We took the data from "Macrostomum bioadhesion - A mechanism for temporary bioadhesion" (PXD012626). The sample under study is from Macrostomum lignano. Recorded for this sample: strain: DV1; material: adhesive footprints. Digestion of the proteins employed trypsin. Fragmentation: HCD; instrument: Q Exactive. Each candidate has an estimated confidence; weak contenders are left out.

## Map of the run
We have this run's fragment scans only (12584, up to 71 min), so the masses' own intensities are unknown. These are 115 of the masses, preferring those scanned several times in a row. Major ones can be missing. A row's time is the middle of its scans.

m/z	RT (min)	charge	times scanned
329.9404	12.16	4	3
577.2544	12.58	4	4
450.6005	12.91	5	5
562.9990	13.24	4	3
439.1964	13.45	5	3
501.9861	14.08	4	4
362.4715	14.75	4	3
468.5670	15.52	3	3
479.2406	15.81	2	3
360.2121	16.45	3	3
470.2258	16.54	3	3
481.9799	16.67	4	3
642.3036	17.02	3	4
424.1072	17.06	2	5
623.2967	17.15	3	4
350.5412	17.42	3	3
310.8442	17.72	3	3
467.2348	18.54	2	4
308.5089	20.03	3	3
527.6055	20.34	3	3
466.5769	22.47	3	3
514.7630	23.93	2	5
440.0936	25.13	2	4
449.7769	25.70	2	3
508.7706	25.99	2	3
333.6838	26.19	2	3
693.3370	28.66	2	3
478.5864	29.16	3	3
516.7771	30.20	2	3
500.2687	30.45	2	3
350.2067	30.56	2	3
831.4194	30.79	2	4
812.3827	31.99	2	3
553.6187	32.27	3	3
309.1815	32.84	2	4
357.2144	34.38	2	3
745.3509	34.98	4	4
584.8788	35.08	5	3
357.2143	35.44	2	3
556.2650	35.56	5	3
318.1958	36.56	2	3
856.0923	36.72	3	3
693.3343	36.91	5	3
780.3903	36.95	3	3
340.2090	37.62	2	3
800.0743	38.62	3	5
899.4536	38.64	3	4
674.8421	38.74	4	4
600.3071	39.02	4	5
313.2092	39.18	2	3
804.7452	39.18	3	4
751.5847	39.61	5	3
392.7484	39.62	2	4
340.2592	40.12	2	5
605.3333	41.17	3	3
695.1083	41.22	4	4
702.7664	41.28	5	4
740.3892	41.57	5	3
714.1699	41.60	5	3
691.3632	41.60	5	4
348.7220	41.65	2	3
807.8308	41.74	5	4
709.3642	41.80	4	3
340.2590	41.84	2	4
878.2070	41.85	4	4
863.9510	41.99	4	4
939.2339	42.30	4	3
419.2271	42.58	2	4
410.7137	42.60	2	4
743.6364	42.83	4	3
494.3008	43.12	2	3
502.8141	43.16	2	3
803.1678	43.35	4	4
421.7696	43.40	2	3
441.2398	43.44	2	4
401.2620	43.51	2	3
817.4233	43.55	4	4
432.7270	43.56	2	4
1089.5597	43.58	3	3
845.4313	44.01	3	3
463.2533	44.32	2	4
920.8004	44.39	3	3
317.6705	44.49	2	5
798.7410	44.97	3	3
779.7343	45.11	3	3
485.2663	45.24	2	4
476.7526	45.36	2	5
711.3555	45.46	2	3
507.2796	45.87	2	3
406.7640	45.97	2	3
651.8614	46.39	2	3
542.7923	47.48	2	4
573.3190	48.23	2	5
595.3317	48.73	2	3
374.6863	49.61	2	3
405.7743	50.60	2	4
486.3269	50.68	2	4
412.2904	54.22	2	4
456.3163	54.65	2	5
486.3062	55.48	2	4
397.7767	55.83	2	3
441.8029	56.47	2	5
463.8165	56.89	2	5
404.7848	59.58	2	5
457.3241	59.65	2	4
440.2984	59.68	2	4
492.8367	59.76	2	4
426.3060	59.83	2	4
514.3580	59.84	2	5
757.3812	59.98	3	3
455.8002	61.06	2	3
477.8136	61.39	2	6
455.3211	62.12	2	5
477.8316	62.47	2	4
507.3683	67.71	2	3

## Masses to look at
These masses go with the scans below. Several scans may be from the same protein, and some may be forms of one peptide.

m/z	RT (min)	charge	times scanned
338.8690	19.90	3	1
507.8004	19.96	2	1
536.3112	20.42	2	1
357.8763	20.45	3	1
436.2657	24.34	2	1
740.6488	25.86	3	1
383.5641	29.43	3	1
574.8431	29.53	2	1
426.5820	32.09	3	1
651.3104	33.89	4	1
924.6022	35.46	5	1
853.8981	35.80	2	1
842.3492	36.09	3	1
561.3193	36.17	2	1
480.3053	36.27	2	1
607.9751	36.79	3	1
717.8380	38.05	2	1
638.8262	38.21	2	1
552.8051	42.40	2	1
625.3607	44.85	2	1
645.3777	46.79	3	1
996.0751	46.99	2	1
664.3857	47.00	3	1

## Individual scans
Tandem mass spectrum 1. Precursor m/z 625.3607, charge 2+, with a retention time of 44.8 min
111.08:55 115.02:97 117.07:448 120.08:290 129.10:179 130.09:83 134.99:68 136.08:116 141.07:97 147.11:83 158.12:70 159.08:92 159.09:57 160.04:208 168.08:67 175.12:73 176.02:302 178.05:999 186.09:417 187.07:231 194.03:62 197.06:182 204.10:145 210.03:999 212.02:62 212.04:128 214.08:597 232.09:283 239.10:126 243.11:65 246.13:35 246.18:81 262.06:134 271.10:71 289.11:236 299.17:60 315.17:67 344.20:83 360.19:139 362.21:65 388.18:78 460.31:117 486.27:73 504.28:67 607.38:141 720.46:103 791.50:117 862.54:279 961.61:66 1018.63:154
Putative peptide: [+57.0215]-SSGVAAIFTLVK
Estimated confidence: favoured
Other contenders: none in contention
Labelled peaks:
a1	117.07
immonium F	120.08
y1-18	129.10
y1-17	130.09
y1	147.11
a2	204.10
b2-18	214.08
b2	232.09
y2	246.18
b3-18	271.10
b3	289.11
internal-GVAA	299.17
internal-SGVA	315.17
internal-IFT-18	344.20
a4	360.19
internal-IFT	362.21
b4	388.18
y4	460.31
y5	607.38
y6	720.46
y7	791.50
y8	862.54
y9	961.61
y10	1018.63

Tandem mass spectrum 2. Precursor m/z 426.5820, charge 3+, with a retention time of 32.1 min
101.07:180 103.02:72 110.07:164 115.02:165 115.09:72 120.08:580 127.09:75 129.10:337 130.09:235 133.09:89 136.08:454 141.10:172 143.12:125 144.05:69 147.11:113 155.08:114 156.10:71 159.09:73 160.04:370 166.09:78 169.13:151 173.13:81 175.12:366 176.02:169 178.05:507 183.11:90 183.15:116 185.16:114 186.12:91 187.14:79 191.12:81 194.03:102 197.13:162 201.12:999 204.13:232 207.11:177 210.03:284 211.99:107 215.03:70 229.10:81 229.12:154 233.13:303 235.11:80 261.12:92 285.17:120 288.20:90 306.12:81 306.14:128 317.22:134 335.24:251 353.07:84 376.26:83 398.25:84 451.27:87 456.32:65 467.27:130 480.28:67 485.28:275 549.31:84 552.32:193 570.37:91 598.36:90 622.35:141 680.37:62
Putative peptide: RQLSLQTYIR
Estimated confidence: secure
Other contenders: none in contention
Labelled peaks:
immonium Q	101.07
immonium Y	136.08
y1	175.12
b3-17^2+	191.12
b2	285.17
y2	288.20
b3	398.25
y3	451.27
b4-18	467.27
b4	485.28
y4	552.32
a5	570.37
b5	598.36
y5	680.37

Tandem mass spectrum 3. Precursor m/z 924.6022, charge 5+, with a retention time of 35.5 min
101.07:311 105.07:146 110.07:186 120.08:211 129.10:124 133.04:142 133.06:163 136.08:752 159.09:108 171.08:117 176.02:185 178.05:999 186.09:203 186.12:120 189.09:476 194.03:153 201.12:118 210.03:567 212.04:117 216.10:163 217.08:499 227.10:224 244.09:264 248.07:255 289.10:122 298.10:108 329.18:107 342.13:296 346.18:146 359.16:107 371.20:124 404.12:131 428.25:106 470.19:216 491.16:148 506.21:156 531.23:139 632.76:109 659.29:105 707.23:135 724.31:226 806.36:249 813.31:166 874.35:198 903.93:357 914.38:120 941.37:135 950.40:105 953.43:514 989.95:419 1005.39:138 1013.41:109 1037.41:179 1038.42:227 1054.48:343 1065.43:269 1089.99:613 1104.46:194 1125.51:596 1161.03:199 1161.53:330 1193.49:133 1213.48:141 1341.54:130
Putative peptide: SESC[+57.0215]QDIANVPIHC[+57.0215]ESPEDQAAAEGDC[+57.0215]RPINNVFFQC[+57.0215]HSK with an M+2 precursor
Estimated confidence: favoured
Other contenders: SESC[+57.0215]QDIANVPIHC[+57.0215]ESPEDQ[+0.9840]AAAEGDC[+57.0215]RPINNVFFQC[+57.0215]HSK with an M+1 precursor (outside chance)
Labelled peaks under the best match:
immonium Q	101.07
immonium H	110.07
immonium F	120.08
y1-18	129.10
immonium C(cam)	133.04
a2	189.09
b2	217.08
internal-PED	342.13
y3	371.20
internal-C[+57.0215]QD	404.12
internal-PEDQ	470.19
internal-SC[+57.0215]QD	491.16
y4	531.23
y5	659.29
b6	707.23
internal-PIHC[+57.0215]ES	724.31
y6	806.36
y14^2+	903.93
b16^2+	914.38
y7	953.43
y16^2+	989.95
b9	1005.39
y17^2+	1054.48
y18^2+	1089.99
b10	1104.46
y19^2+	1125.51
y20^2+	1161.03
y20^2+ isotope	1161.53

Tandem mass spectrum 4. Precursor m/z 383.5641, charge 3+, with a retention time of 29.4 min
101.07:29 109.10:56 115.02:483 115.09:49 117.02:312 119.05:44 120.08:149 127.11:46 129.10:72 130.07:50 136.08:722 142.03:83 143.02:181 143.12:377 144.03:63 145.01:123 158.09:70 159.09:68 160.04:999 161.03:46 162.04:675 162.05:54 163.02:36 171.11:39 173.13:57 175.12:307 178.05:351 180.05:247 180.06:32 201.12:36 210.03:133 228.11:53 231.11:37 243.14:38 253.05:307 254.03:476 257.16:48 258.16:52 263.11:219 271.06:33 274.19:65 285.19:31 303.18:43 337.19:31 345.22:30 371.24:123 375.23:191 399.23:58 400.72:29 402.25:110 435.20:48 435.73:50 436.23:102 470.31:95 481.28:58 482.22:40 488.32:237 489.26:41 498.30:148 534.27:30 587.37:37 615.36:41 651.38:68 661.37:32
Putative peptide: KGVNVYLTVR
Estimated confidence: secure
Other contenders: none in contention
Labelled peaks:
immonium Y	136.08
y1-17	158.09
y1	175.12
y2-17	257.16
y2	274.19
b3	285.19
a4	371.24
y3	375.23
b4	399.23
y4-18	470.31
b5-17	481.28
y4	488.32
b5	498.30
y5	651.38
b6	661.37

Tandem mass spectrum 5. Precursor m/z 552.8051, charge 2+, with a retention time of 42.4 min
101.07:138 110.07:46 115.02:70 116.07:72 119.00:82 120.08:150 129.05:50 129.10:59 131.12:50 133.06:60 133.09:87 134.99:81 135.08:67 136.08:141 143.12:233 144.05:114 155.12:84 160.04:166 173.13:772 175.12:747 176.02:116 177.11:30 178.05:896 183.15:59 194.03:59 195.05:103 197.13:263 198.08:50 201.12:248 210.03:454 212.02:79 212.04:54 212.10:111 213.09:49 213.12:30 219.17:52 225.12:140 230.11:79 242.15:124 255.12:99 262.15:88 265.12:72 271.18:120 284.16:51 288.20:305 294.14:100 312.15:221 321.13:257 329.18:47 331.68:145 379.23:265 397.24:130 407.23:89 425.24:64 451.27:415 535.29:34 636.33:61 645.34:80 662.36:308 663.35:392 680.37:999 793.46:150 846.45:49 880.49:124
Against scan 2, this peptide measures about 173.13 Da lighter. Recurring here: scan 2's y1, y2, y3 and y5. Shifted by that mass: that scan's b3 to 225.12 (b2 here), b4 to 312.15 (b3 here), b5 to 425.24 (b4 here).
Putative peptide: [-17.0265]-QLSLQTYIR
Estimated confidence: secure
Other contenders: none in contention
Labelled peaks:
immonium Q	101.07
immonium Y	136.08
internal-LS-28	173.13
y1	175.12
a2	197.13
internal-LS	201.12
internal-QT-18	212.10
b2	225.12
internal-QT	230.11
internal-LQ	242.15
internal-TY	265.12
y2-17	271.18
a3	284.16
y2	288.20
b3-18	294.14
b3	312.15
internal-SLQ	329.18
y5-18^2+	331.68
a4	397.24
b4-18	407.23
b4	425.24
y3	451.27
b6-18	636.33
y5-18	662.36
y5-17	663.35
y5	680.37
y6	793.46
y7	880.49

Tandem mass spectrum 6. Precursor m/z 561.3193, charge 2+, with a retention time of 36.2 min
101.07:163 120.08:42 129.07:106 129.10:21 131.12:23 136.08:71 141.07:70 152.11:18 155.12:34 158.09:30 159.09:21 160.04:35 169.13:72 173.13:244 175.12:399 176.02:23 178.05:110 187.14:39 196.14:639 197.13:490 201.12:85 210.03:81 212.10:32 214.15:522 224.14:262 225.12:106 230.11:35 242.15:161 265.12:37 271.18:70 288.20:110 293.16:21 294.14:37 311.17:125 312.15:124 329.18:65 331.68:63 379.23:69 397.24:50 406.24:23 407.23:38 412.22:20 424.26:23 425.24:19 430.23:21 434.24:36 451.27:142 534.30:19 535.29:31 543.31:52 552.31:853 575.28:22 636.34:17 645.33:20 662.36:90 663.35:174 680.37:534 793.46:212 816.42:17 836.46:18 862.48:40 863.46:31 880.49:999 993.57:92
Relative to scan 5, the neutral mass is about 17.03 Da heavier. The peaks in common include that scan's y1, y2, y3, y5, y6 and y7. Moved by the same mass: scan 5's b2 to 242.15, b3 to 329.18.
Putative peptide: QLSLQTYIR
Estimated confidence: secure
Other contenders: none in contention
Labelled peaks:
a1	101.07
immonium Y	136.08
y1-17	158.09
internal-LS-28	173.13
y1	175.12
internal-LS	201.12
internal-QT-18	212.10
a2	214.15
b2-18	224.14
b2-17	225.12
internal-QT	230.11
b2	242.15
internal-TY	265.12
y2-17	271.18
y2	288.20
b3-18	311.17
b3-17	312.15
b3	329.18
y5-18^2+	331.68
b4-18	424.26
b4-17	425.24
internal-SLQT	430.23
y3-17	434.24
y3	451.27
y4-18	534.30
y4-17	535.29
y4	552.31
y5-18	662.36
y5-17	663.35
y5	680.37
y6	793.46
b7-18	816.42
y7-18	862.48
y7-17	863.46
y7	880.49
y8	993.57

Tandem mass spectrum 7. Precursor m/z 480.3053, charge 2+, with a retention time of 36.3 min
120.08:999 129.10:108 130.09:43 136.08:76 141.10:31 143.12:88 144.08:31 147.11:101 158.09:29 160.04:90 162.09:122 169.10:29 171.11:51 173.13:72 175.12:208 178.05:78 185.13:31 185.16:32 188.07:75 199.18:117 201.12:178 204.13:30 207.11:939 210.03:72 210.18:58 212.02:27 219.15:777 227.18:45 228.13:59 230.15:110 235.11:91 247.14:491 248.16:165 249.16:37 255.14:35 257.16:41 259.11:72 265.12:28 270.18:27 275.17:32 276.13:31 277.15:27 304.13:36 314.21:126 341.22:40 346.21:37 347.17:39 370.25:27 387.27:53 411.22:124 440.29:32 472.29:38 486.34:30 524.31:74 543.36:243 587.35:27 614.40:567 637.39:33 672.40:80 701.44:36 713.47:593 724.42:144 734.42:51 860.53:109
Putative peptide: VFVAGVLVR
Estimated confidence: secure
Other contenders: none in contention
Labelled peaks:
immonium F	120.08
internal-VA-28	143.12
y1-17	158.09
internal-VA	171.11
y1	175.12
a2	219.15
internal-VAG	228.13
b2	247.14
y2-17	257.16
internal-GVL	270.18
internal-AGVL	341.22
b3	346.21
y3-17	370.25
y3	387.27
y4	486.34
y5	543.36
y6	614.40
y7	713.47
y8	860.53

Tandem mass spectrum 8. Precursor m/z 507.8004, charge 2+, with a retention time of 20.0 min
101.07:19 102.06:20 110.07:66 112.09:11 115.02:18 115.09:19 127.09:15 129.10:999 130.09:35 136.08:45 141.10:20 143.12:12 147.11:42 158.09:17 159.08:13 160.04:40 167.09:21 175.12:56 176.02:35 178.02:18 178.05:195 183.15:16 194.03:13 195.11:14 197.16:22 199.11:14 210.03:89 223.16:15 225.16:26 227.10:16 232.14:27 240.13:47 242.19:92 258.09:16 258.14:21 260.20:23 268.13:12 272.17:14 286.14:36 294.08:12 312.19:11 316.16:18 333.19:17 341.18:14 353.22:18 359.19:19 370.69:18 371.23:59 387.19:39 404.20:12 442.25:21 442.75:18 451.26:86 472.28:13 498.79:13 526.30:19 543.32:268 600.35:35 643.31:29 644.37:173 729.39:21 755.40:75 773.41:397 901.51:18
Putative peptide: LKETPITGR
Estimated confidence: secure
Other contenders: none in contention
Labelled peaks:
immonium E	102.06
immonium R-17	112.09
y1-17	158.09
y1	175.12
b2-17	225.16
y2	232.14
b2	242.19
y5^2+	272.17
internal-TPI	312.19
y3-17	316.16
y3	333.19
internal-KET-18	341.18
b3-18	353.22
internal-KET	359.19
b3	371.23
y8-18^2+	442.25
y8-17^2+	442.75
y8^2+	451.26
b4	472.28
prec-18^2+	498.79
y5-17	526.30
y5	543.32
y6	644.37
y7-18	755.40
y7	773.41
y8	901.51

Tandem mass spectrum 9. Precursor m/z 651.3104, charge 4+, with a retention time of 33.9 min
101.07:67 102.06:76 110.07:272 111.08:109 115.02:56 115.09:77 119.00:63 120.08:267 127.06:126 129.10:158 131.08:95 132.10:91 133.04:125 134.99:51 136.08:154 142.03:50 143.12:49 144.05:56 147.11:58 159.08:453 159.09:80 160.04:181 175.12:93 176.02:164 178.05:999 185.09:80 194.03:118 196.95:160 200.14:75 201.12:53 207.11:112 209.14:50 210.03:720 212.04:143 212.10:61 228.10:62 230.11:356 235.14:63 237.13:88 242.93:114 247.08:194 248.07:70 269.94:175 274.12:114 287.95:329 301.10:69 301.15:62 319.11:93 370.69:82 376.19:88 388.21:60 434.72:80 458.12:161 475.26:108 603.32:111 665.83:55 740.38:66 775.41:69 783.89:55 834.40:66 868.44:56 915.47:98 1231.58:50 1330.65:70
Putative peptide: TGAAC[+57.0215]SAFGNVHVVTFDGAHQVGGSR
Estimated confidence: secure
Other contenders: none in contention
Labelled peaks:
immonium Q	101.07
immonium H	110.07
immonium F	120.08
a2	131.08
immonium C(cam)	133.04
b2	159.08
y1	175.12
b3-18	212.10
b3	230.11
internal-AC[+57.0215]S-18	301.10
b4	301.15
internal-AC[+57.0215]S	319.11
y7^2+	370.69
y4	376.19
y9^2+	434.72
y5	475.26
y6	603.32
y13^2+	665.83
y7	740.38
y15^2+	783.89
y9	868.44
y12	1231.58
y13	1330.65

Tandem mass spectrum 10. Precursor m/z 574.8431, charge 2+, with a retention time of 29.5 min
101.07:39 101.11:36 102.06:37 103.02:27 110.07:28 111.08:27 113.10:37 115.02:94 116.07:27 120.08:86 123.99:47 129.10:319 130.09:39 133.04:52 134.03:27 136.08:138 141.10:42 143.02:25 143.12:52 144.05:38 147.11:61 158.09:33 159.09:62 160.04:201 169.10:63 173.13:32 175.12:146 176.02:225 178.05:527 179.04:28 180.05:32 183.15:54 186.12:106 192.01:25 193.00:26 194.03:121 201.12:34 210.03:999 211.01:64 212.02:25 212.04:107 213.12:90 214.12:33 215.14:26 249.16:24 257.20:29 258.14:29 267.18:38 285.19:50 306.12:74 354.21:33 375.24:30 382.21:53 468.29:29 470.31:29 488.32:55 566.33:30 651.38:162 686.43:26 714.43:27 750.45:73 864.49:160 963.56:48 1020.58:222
The same neutral mass as scan 4, at another charge and at about the same time. The peaks in common include scan 4's b3, y1, y3, y4 and y5.
Putative peptide: KGVNVYLTVR
Estimated confidence: secure
Other contenders: none in contention
Labelled peaks:
a1	101.11
immonium Y	136.08
y1-17	158.09
b2-17	169.10
y1	175.12
b2	186.12
a3	257.20
b3-18	267.18
b3	285.19
y3	375.24
b4-17	382.21
y4-18	470.31
y4	488.32
prec-17^2+	566.33
y5	651.38
y6	750.45
y7	864.49
y8	963.56
y9	1020.58

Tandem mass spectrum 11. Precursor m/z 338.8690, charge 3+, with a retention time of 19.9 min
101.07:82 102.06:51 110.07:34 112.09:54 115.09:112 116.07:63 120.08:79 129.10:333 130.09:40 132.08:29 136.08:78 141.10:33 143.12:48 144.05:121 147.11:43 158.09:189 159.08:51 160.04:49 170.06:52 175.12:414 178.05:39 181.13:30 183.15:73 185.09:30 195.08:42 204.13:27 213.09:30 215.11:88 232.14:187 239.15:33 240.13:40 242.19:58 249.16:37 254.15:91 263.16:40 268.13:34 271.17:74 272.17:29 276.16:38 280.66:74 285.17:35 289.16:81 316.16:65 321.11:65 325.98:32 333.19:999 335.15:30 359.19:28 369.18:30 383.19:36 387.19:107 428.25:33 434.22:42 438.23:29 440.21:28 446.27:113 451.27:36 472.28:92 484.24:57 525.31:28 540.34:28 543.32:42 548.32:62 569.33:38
The same neutral mass as scan 8, at another charge and at about the same time. Shared peaks include scan 8's b2, b4, y1, y2, y3, y5 and y5^2+.
Putative peptide: LKETPITGR
Estimated confidence: secure
Other contenders: none in contention
Labelled peaks:
immonium E	102.06
immonium R-17	112.09
y1-17	158.09
internal-TG	159.08
y1	175.12
y2-17	215.11
y2	232.14
b2	242.19
y5-18^2+	263.16
y5^2+	272.17
b5-18^2+	276.16
b5^2+	285.17
y3-17	316.16
y3	333.19
internal-KET	359.19
y4	446.27
b4	472.28
y5-18	525.31
y5	543.32
b5	569.33

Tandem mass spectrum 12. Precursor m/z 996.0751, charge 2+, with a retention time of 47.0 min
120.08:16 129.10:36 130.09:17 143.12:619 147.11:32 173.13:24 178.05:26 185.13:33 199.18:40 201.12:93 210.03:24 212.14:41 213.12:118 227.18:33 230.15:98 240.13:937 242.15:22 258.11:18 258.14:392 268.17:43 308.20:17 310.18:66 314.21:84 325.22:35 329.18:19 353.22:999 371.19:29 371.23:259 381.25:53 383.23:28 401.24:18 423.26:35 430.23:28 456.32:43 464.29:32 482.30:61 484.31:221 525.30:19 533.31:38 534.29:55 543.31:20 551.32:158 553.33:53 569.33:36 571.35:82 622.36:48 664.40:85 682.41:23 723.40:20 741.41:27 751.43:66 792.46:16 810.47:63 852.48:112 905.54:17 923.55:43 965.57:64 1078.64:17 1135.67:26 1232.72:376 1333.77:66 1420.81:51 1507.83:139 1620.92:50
Putative peptide: [+57.0215]-LSIISSTPGLITSIQLYK
Estimated confidence: favoured
Other contenders: none in contention
Labelled peaks:
y1-18	129.10
y1-17	130.09
a1	143.12
y1	147.11
internal-SI-28	173.13
internal-II-28	199.18
internal-SI	201.12
internal-II	227.18
a2	230.15
b2-18	240.13
internal-IQ	242.15
b2	258.14
internal-PGL	268.17
y2	310.18
internal-SII	314.21
internal-SIQ	329.18
b3-18	353.22
b3	371.23
internal-PGLI	381.25
internal-SIIS	401.24
y3	423.26
internal-TSIQ	430.23
a4	456.32
internal-PGLIT	482.30
b4	484.31
y4-18	533.31
y4-17	534.29
y4	551.32
b5-18	553.33
internal-PGLITS	569.33
b5	571.35
y5	664.40
b7-18	741.41
y6	751.43
y7	852.48
y8	965.57
y9	1078.64
y10	1135.67
y11	1232.72
y12	1333.77
y13	1420.81
y14	1507.83
y15	1620.92

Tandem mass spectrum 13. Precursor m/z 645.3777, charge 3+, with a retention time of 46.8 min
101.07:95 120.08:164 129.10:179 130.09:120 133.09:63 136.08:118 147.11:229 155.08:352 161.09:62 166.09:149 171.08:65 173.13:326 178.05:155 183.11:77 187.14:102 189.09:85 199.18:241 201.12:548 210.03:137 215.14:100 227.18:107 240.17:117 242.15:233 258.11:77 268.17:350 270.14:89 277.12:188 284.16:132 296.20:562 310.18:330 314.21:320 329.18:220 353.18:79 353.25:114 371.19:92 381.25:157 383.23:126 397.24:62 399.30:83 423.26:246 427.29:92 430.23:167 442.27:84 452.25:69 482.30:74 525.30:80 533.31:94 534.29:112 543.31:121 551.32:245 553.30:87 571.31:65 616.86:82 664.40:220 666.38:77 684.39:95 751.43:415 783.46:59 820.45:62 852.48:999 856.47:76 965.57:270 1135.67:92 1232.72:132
Putative peptide: LSIISSTPGLITSIQLYK
Estimated confidence: secure
Other contenders: none in contention
Labelled peaks:
immonium Q	101.07
y1-18	129.10
y1-17	130.09
immonium Y	136.08
y1	147.11
internal-PG	155.08
internal-ST-28	161.09
internal-ST-18	171.08
a2	173.13
b2-18	183.11
internal-IT-28	187.14
internal-ST	189.09
internal-II-28	199.18
b2	201.12
internal-IT	215.14
internal-II	227.18
internal-IQ	242.15
internal-PGL	268.17
b3-18	296.20
y2	310.18
b3	314.21
internal-SIQ	329.18
internal-PGLI	381.25
a4	399.30
y3	423.26
b4	427.29
internal-TSIQ	430.23
internal-SIQL	442.27
internal-PGLIT	482.30
y4-18	533.31
y4-17	534.29
y4	551.32
y11^2+	616.86
y5	664.40
b7-18	684.39
y6	751.43
y7	852.48
b9	856.47
y8	965.57
y10	1135.67
y11	1232.72

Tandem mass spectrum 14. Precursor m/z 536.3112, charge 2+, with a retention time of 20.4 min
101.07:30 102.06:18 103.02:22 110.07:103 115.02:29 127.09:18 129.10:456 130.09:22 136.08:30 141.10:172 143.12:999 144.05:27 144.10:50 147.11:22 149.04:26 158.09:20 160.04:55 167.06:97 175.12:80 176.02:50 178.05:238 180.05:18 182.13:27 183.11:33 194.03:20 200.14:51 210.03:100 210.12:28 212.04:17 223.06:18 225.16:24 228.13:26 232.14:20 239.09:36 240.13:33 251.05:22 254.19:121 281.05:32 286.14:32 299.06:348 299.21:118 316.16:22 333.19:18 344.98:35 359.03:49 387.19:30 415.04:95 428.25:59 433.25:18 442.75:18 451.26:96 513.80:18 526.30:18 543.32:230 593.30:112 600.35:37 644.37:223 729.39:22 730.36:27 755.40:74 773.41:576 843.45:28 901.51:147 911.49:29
Against scan 8, the neutral mass is about 57.02 Da heavier. Recurring here: that scan's y1, y2, y3, y5, y6, y7, y8 and y8^2+. Moved by the same mass: that scan's b2 to 299.21, b3 to 428.25.
Putative peptide: [+57.0215]-LKETPITGR
Estimated confidence: probable
Other contenders: none in contention
Labelled peaks:
immonium E	102.06
a1	143.12
y1-17	158.09
y1	175.12
y2	232.14
b2	299.21
y3-17	316.16
y3	333.19
b3	428.25
y8-17^2+	442.75
y8^2+	451.26
y5-17	526.30
y5	543.32
y6	644.37
y7-18	755.40
y7	773.41
y8	901.51

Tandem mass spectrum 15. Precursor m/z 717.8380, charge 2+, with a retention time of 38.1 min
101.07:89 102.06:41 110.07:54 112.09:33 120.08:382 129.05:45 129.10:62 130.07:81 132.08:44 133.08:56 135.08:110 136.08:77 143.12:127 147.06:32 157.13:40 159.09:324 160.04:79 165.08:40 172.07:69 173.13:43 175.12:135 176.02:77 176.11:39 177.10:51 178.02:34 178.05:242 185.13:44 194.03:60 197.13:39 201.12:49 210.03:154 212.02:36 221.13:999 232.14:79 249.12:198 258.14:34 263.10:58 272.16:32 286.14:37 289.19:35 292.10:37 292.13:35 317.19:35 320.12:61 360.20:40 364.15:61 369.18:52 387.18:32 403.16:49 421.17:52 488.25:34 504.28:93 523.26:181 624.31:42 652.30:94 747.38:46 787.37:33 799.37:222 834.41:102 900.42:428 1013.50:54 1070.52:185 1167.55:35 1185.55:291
Putative peptide: TFDGLTFEYQGR with an M+1 precursor
Estimated confidence: secure
Other contenders: none in contention
Labelled peaks:
immonium Q	101.07
immonium E	102.06
immonium R-17	112.09
immonium F	120.08
immonium Y	136.08
y1	175.12
a2	221.13
y2	232.14
b2	249.12
internal-FD	263.10
internal-GLT	272.16
internal-DGL	286.14
internal-YQ	292.13
internal-FDG	320.12
y3	360.20
b3	364.15
b4-18	403.16
b4	421.17
y4	523.26
y5	652.30
y6	799.37
y7	900.42
y8	1013.50
y9	1070.52
y10	1185.55

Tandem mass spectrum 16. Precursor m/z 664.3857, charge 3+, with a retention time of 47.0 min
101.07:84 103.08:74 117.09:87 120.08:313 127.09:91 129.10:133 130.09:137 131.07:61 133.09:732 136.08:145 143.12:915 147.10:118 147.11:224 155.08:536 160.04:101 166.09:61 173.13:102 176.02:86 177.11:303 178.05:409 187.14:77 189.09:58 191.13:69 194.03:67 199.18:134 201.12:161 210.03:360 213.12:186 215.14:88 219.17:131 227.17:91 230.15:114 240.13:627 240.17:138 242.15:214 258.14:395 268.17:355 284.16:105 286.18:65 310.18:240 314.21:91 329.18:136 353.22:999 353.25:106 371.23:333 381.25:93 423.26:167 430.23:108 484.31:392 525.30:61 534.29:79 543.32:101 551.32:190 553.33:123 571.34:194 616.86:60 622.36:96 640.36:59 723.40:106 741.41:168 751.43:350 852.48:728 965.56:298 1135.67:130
Relative to scan 13, this peptide measures about 57.02 Da heavier. The peaks in common include scan 13's y2, y3, y4, y6, y7, y8, y10 and y11^2+. Moved by the same mass: scan 13's b2 to 258.14, b3 to 371.23, b4 to 484.31.
Putative peptide: [+57.0215]-LSIISSTPGLITSIQLYK
Estimated confidence: favoured
Other contenders: none in contention
Labelled peaks:
immonium Q	101.07
internal-PG-28	127.09
y1-18	129.10
y1-17	130.09
immonium Y	136.08
a1	143.12
y1	147.11
internal-PG	155.08
internal-SI-28	173.13
internal-IT-28	187.14
internal-ST	189.09
internal-II-28	199.18
internal-SI	201.12
internal-IT	215.14
internal-II	227.17
a2	230.15
b2-18	240.13
internal-IQ	242.15
b2	258.14
internal-PGL	268.17
y2	310.18
internal-SII	314.21
internal-SIQ	329.18
b3-18	353.22
b3	371.23
internal-PGLI	381.25
y3	423.26
internal-TSIQ	430.23
b4	484.31
y4-17	534.29
y4	551.32
b5-18	553.33
b5	571.34
y11^2+	616.86
b6-18	640.36
b7-18	741.41
y6	751.43
y7	852.48
y8	965.56
y10	1135.67

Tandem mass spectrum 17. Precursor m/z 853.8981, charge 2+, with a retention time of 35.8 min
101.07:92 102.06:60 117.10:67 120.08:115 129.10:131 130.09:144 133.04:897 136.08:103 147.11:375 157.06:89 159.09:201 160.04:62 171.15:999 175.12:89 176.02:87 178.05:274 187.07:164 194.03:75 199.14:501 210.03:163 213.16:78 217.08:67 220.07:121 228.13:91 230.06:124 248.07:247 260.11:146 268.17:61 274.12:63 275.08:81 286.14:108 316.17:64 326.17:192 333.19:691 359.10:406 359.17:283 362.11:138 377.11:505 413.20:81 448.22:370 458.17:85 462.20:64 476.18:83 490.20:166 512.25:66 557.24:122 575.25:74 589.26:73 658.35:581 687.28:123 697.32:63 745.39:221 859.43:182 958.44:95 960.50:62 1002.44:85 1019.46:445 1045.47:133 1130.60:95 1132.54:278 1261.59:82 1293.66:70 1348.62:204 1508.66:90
Putative peptide: VVC[+57.0215]SEIC[+57.0215]NSPIDWK
Estimated confidence: secure
Other contenders: none in contention
Labelled peaks:
immonium E	102.06
y1-18	129.10
y1-17	130.09
immonium C(cam)	133.04
y1	147.11
immonium W	159.09
a2	171.15
b2	199.14
internal-SE	217.08
internal-C[+57.0215]S-28	220.07
internal-C[+57.0215]S-18	230.06
internal-C[+57.0215]S	248.07
internal-VC[+57.0215]	260.11
internal-IC[+57.0215]	274.12
internal-C[+57.0215]N	275.08
y2-17	316.17
internal-PID	326.17
y2	333.19
internal-C[+57.0215]SE-18	359.10
b3	359.17
internal-C[+57.0215]NS	362.11
internal-C[+57.0215]SE	377.11
internal-SPID	413.20
y3	448.22
internal-VC[+57.0215]SE	476.18
internal-C[+57.0215]SEI	490.20
internal-PIDW	512.25
b5-18	557.24
b5	575.25
y5	658.35
y6	745.39
y7	859.43
y8-17	1002.44
y8	1019.46
y9	1132.54
y10	1261.59
y11	1348.62
y12	1508.66

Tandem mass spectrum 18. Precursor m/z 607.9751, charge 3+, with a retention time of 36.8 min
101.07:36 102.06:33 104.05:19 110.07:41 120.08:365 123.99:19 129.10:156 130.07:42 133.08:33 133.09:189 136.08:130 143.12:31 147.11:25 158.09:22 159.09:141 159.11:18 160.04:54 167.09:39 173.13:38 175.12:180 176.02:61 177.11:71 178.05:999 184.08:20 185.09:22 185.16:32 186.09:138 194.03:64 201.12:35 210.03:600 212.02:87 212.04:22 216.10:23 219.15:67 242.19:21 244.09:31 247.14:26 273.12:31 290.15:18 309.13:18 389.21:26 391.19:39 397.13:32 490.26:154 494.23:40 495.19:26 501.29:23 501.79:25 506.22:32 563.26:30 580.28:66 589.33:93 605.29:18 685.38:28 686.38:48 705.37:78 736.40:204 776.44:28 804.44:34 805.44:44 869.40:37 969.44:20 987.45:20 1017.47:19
Putative peptide: LKWDNENSVFVTVDR
Estimated confidence: secure
Other contenders: none in contention
Labelled peaks:
immonium E	102.06
immonium F	120.08
y1-17	158.09
immonium W	159.09
y1	175.12
b2	242.19
y2-17	273.12
y2	290.15
y3	389.21
y4	490.26
b8^2+	494.23
y5	589.33
y6	736.40
b8-18	969.44
b8	987.45

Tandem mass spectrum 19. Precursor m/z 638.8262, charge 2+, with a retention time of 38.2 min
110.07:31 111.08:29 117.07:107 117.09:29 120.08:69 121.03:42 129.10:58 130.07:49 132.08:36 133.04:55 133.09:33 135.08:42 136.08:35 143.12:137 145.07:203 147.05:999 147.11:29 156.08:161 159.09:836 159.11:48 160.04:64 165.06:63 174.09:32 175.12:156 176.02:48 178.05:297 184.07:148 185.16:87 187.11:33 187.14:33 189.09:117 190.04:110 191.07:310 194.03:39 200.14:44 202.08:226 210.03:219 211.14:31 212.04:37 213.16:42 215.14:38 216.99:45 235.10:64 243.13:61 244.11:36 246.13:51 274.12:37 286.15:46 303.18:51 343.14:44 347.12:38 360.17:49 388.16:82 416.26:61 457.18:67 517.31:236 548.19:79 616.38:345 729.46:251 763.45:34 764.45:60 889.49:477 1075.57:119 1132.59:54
Putative peptide: [+57.0215]-SGWC[+57.0215]IVTLQR
Estimated confidence: probable
Other contenders: none in contention
Labelled peaks:
a1	117.07
immonium C(cam)	133.04
immonium W	159.09
a2	174.09
y1	175.12
b2-18	184.07
internal-IV-28	185.16
internal-TL-28	187.14
b2	202.08
internal-IV	213.16
internal-TL	215.14
internal-GW	244.11
internal-C[+57.0215]I-28	246.13
internal-C[+57.0215]I	274.12
y2-17	286.15
y2	303.18
internal-WC[+57.0215]	347.12
a3	360.17
b3	388.16
y3	416.26
y4	517.31
b4	548.19
y5	616.38
y6	729.46
y7	889.49
y8	1075.57
y9	1132.59

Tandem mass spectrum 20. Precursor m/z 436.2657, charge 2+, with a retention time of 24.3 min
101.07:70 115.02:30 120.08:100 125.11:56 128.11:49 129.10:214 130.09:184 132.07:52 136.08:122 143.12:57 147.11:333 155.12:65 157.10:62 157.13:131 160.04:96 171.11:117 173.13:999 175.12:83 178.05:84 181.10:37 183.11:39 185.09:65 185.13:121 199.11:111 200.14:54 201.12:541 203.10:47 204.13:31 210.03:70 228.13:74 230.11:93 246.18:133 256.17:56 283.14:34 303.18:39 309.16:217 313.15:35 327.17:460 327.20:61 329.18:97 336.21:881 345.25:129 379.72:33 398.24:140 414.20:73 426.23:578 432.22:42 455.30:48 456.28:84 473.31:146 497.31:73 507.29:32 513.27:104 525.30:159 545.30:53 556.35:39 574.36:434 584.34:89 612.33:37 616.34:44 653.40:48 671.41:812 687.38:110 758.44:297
Putative peptide: ISPTQVVK
Estimated confidence: secure
Other contenders: none in contention
Labelled peaks:
immonium Q	101.07
y1-18	129.10
y1-17	130.09
y1	147.11
internal-SP-28	157.10
internal-PT-28	171.11
a2	173.13
internal-PT-18	181.10
b2-18	183.11
internal-SP	185.09
internal-PT	199.11
internal-QV-28	200.14
b2	201.12
internal-QV	228.13
internal-TQ	230.11
y2	246.18
internal-PTQ-18	309.16
internal-PTQ	327.17
y6-18^2+	327.20
internal-TQV	329.18
y6^2+	336.21
y3	345.25
y7^2+	379.72
internal-SPTQ	414.20
internal-PTQV	426.23
y4-18	455.30
y4-17	456.28
y4	473.31
internal-PTQVV	525.30
y5-18	556.35
y5	574.36
y6-18	653.40
y6	671.41
y7	758.44

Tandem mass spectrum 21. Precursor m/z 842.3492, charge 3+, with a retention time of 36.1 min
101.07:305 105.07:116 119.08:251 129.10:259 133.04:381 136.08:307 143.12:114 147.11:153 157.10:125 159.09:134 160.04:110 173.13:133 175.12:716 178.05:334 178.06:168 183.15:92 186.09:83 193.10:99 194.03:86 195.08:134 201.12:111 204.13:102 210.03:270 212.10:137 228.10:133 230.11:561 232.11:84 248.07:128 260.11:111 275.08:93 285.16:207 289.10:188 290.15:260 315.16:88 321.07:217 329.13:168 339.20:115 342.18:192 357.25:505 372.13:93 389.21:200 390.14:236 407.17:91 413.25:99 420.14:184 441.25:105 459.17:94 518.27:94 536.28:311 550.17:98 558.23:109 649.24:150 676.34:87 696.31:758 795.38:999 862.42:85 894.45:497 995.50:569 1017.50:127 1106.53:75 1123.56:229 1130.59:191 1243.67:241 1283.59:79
Putative peptide: TQC[+57.0215]C[+57.0215]VGYDGSNC[+57.0215]QTVVC[+57.0215]FVDR
Estimated confidence: secure
Other contenders: none in contention
Labelled peaks:
immonium Q	101.07
internal-VG-28	129.10
immonium C(cam)	133.04
immonium Y	136.08
internal-VG	157.10
internal-TV-28	173.13
y1	175.12
internal-TV	201.12
b2-18	212.10
b2	230.11
internal-C[+57.0215]V-28	232.11
internal-C[+57.0215]V	260.11
internal-NC[+57.0215]	275.08
internal-QC[+57.0215]	289.10
y2	290.15
internal-C[+57.0215]C[+57.0215]	321.07
b3-18	372.13
y3	389.21
b3	390.14
internal-VC[+57.0215]F	407.17
internal-C[+57.0215]C[+57.0215]V	420.14
y4-18	518.27
y4	536.28
b4	550.17
b5	649.24
y5	696.31
y6	795.38
y7	894.45
y8	995.50
y9-17	1106.53
y9	1123.56
y10	1283.59

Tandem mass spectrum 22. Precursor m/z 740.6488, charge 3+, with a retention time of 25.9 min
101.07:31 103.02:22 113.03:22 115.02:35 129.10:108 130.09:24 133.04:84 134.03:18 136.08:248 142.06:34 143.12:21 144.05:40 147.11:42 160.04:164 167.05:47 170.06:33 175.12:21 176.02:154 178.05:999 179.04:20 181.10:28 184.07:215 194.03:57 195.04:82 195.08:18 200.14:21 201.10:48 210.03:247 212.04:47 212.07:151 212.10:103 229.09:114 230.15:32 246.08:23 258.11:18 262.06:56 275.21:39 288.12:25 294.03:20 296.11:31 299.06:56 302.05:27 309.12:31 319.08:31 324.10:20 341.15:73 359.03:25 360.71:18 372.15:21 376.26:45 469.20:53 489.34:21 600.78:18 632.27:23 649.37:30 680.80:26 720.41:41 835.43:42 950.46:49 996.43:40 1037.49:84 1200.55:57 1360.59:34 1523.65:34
Putative peptide: NNPNEQYC[+57.0215]YSDDAC[+57.0215]LTKK
Estimated confidence: secure
Other contenders: none in contention
Labelled peaks:
immonium Q	101.07
y1-18	129.10
y1-17	130.09
immonium C(cam)	133.04
immonium Y	136.08
y1	147.11
a2	201.10
b2-17	212.07
b2	229.09
y2	275.21
b3-17	309.12
internal-PNE	341.15
y6^2+	360.71
internal-NEQ	372.15
y3	376.26
internal-PNEQ	469.20
y4	489.34
y10^2+	600.78
y15^3+	632.27
y5	649.37
y11^2+	680.80
y6	720.41
y7	835.43
y8	950.46
y16^2+	996.43
y9	1037.49
y10	1200.55
y11	1360.59
y12	1523.65

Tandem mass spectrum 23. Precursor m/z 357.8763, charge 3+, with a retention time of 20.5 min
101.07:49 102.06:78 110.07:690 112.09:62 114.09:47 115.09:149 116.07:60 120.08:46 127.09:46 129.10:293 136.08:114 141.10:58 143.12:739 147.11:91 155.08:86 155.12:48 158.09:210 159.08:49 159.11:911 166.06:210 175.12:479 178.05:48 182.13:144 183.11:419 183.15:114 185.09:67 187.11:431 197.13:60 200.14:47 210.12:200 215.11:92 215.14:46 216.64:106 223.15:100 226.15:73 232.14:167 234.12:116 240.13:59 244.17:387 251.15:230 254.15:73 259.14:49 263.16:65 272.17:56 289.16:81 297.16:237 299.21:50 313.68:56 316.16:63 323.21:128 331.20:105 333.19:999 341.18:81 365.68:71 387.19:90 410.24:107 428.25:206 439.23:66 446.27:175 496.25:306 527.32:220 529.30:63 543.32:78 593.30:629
The same neutral mass as scan 14, in a different charge state and at about the same time. The peaks in common include scan 14's b2, b3, y1, y2, y3 and y5.
Putative peptide: [+57.0215]-LKETPITGR
Estimated confidence: uncertain
Other contenders: LK[+57.0215]ETPITGR (outside chance)
Labelled peaks under the best match:
immonium E	102.06
immonium R-17	112.09
b2-18^2+	141.10
a1	143.12
y1-17	158.09
y1	175.12
y2-17	215.11
y2	232.14
y5^2+	272.17
b2	299.21
b5^2+	313.68
y3-17	316.16
y3	333.19
b3-18	410.24
b3	428.25
y4	446.27
b4	529.30
y5	543.32

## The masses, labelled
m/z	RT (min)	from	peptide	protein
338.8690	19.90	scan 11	LKETPITGR	SCO-spondin (A0A267FNX5)
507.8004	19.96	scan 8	LKETPITGR	SCO-spondin (A0A267FNX5)
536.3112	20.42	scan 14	[+57.0215]-LKETPITGR	SCO-spondin (A0A267FNX5)
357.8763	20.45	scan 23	[+57.0215]-LKETPITGR (uncertain)	SCO-spondin (A0A267FNX5), if the peptide is right
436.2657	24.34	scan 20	ISPTQVVK	SCO-spondin (A0A267FNX5)
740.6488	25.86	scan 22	NNPNEQYC[+57.0215]YSDDAC[+57.0215]LTKK	SCO-spondin (A0A267FNX5)
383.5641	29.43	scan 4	KGVNVYLTVR	SCO-spondin (A0A267FNX5)
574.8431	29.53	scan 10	KGVNVYLTVR	SCO-spondin (A0A267FNX5)
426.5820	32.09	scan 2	RQLSLQTYIR	SCO-spondin (A0A267FNX5)
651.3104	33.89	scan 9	TGAAC[+57.0215]SAFGNVHVVTFDGAHQVGGSR	Uncharacterized protein (A0A267DXT7)
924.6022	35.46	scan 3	SESC[+57.0215]QDIANVPIHC[+57.0215]ESPEDQAAAEGDC[+57.0215]RPINNVFFQC[+57.0215]HSK with an M+2 precursor (uncertain)	SCO-spondin (A0A267FNX5)
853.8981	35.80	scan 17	VVC[+57.0215]SEIC[+57.0215]NSPIDWK	Uncharacterized protein (A0A267DXT7)
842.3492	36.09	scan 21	TQC[+57.0215]C[+57.0215]VGYDGSNC[+57.0215]QTVVC[+57.0215]FVDR	SCO-spondin (A0A267FNX5)
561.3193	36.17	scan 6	QLSLQTYIR	SCO-spondin (A0A267FNX5)
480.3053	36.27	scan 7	VFVAGVLVR	Uncharacterized protein (A0A267DXT7)
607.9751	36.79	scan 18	LKWDNENSVFVTVDR	SCO-spondin (A0A267FNX5)
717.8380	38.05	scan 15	TFDGLTFEYQGR with an M+1 precursor	SCO-spondin (A0A267FNX5)
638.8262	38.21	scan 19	[+57.0215]-SGWC[+57.0215]IVTLQR	SCO-spondin (A0A267FNX5)
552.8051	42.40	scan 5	[-17.0265]-QLSLQTYIR	SCO-spondin (A0A267FNX5)
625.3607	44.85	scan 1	[+57.0215]-SSGVAAIFTLVK (uncertain)	a variant or close relative of SCO-spondin (A0A267FNX5), if the peptide is right
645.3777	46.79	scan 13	LSIISSTPGLITSIQLYK	a variant or close relative of SCO-spondin (A0A267FNX5)
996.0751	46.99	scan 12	[+57.0215]-LSIISSTPGLITSIQLYK (uncertain)	a variant or close relative of SCO-spondin (A0A267FNX5), if the peptide is right
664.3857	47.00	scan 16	[+57.0215]-LSIISSTPGLITSIQLYK (uncertain)	a variant or close relative of SCO-spondin (A0A267FNX5), if the peptide is right

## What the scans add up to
- Scans 2, 3, 4, 5, 6, 8, 10, 11, 13, 14, 15, 18, 19, 20, 21 and 22: 12 peptides of SCO-spondin (BOX15_Mlig000138g1, A0A267FNX5) or of its close relatives. Scans 1, 12, 16 and 23 may belong here too.
- Scans 7, 9 and 17: 3 peptides of Uncharacterized protein (BOX15_Mlig002622g1, A0A267DXT7). These scans cover residues 40-53, 144-169 and 202-210 of its 1485 residues.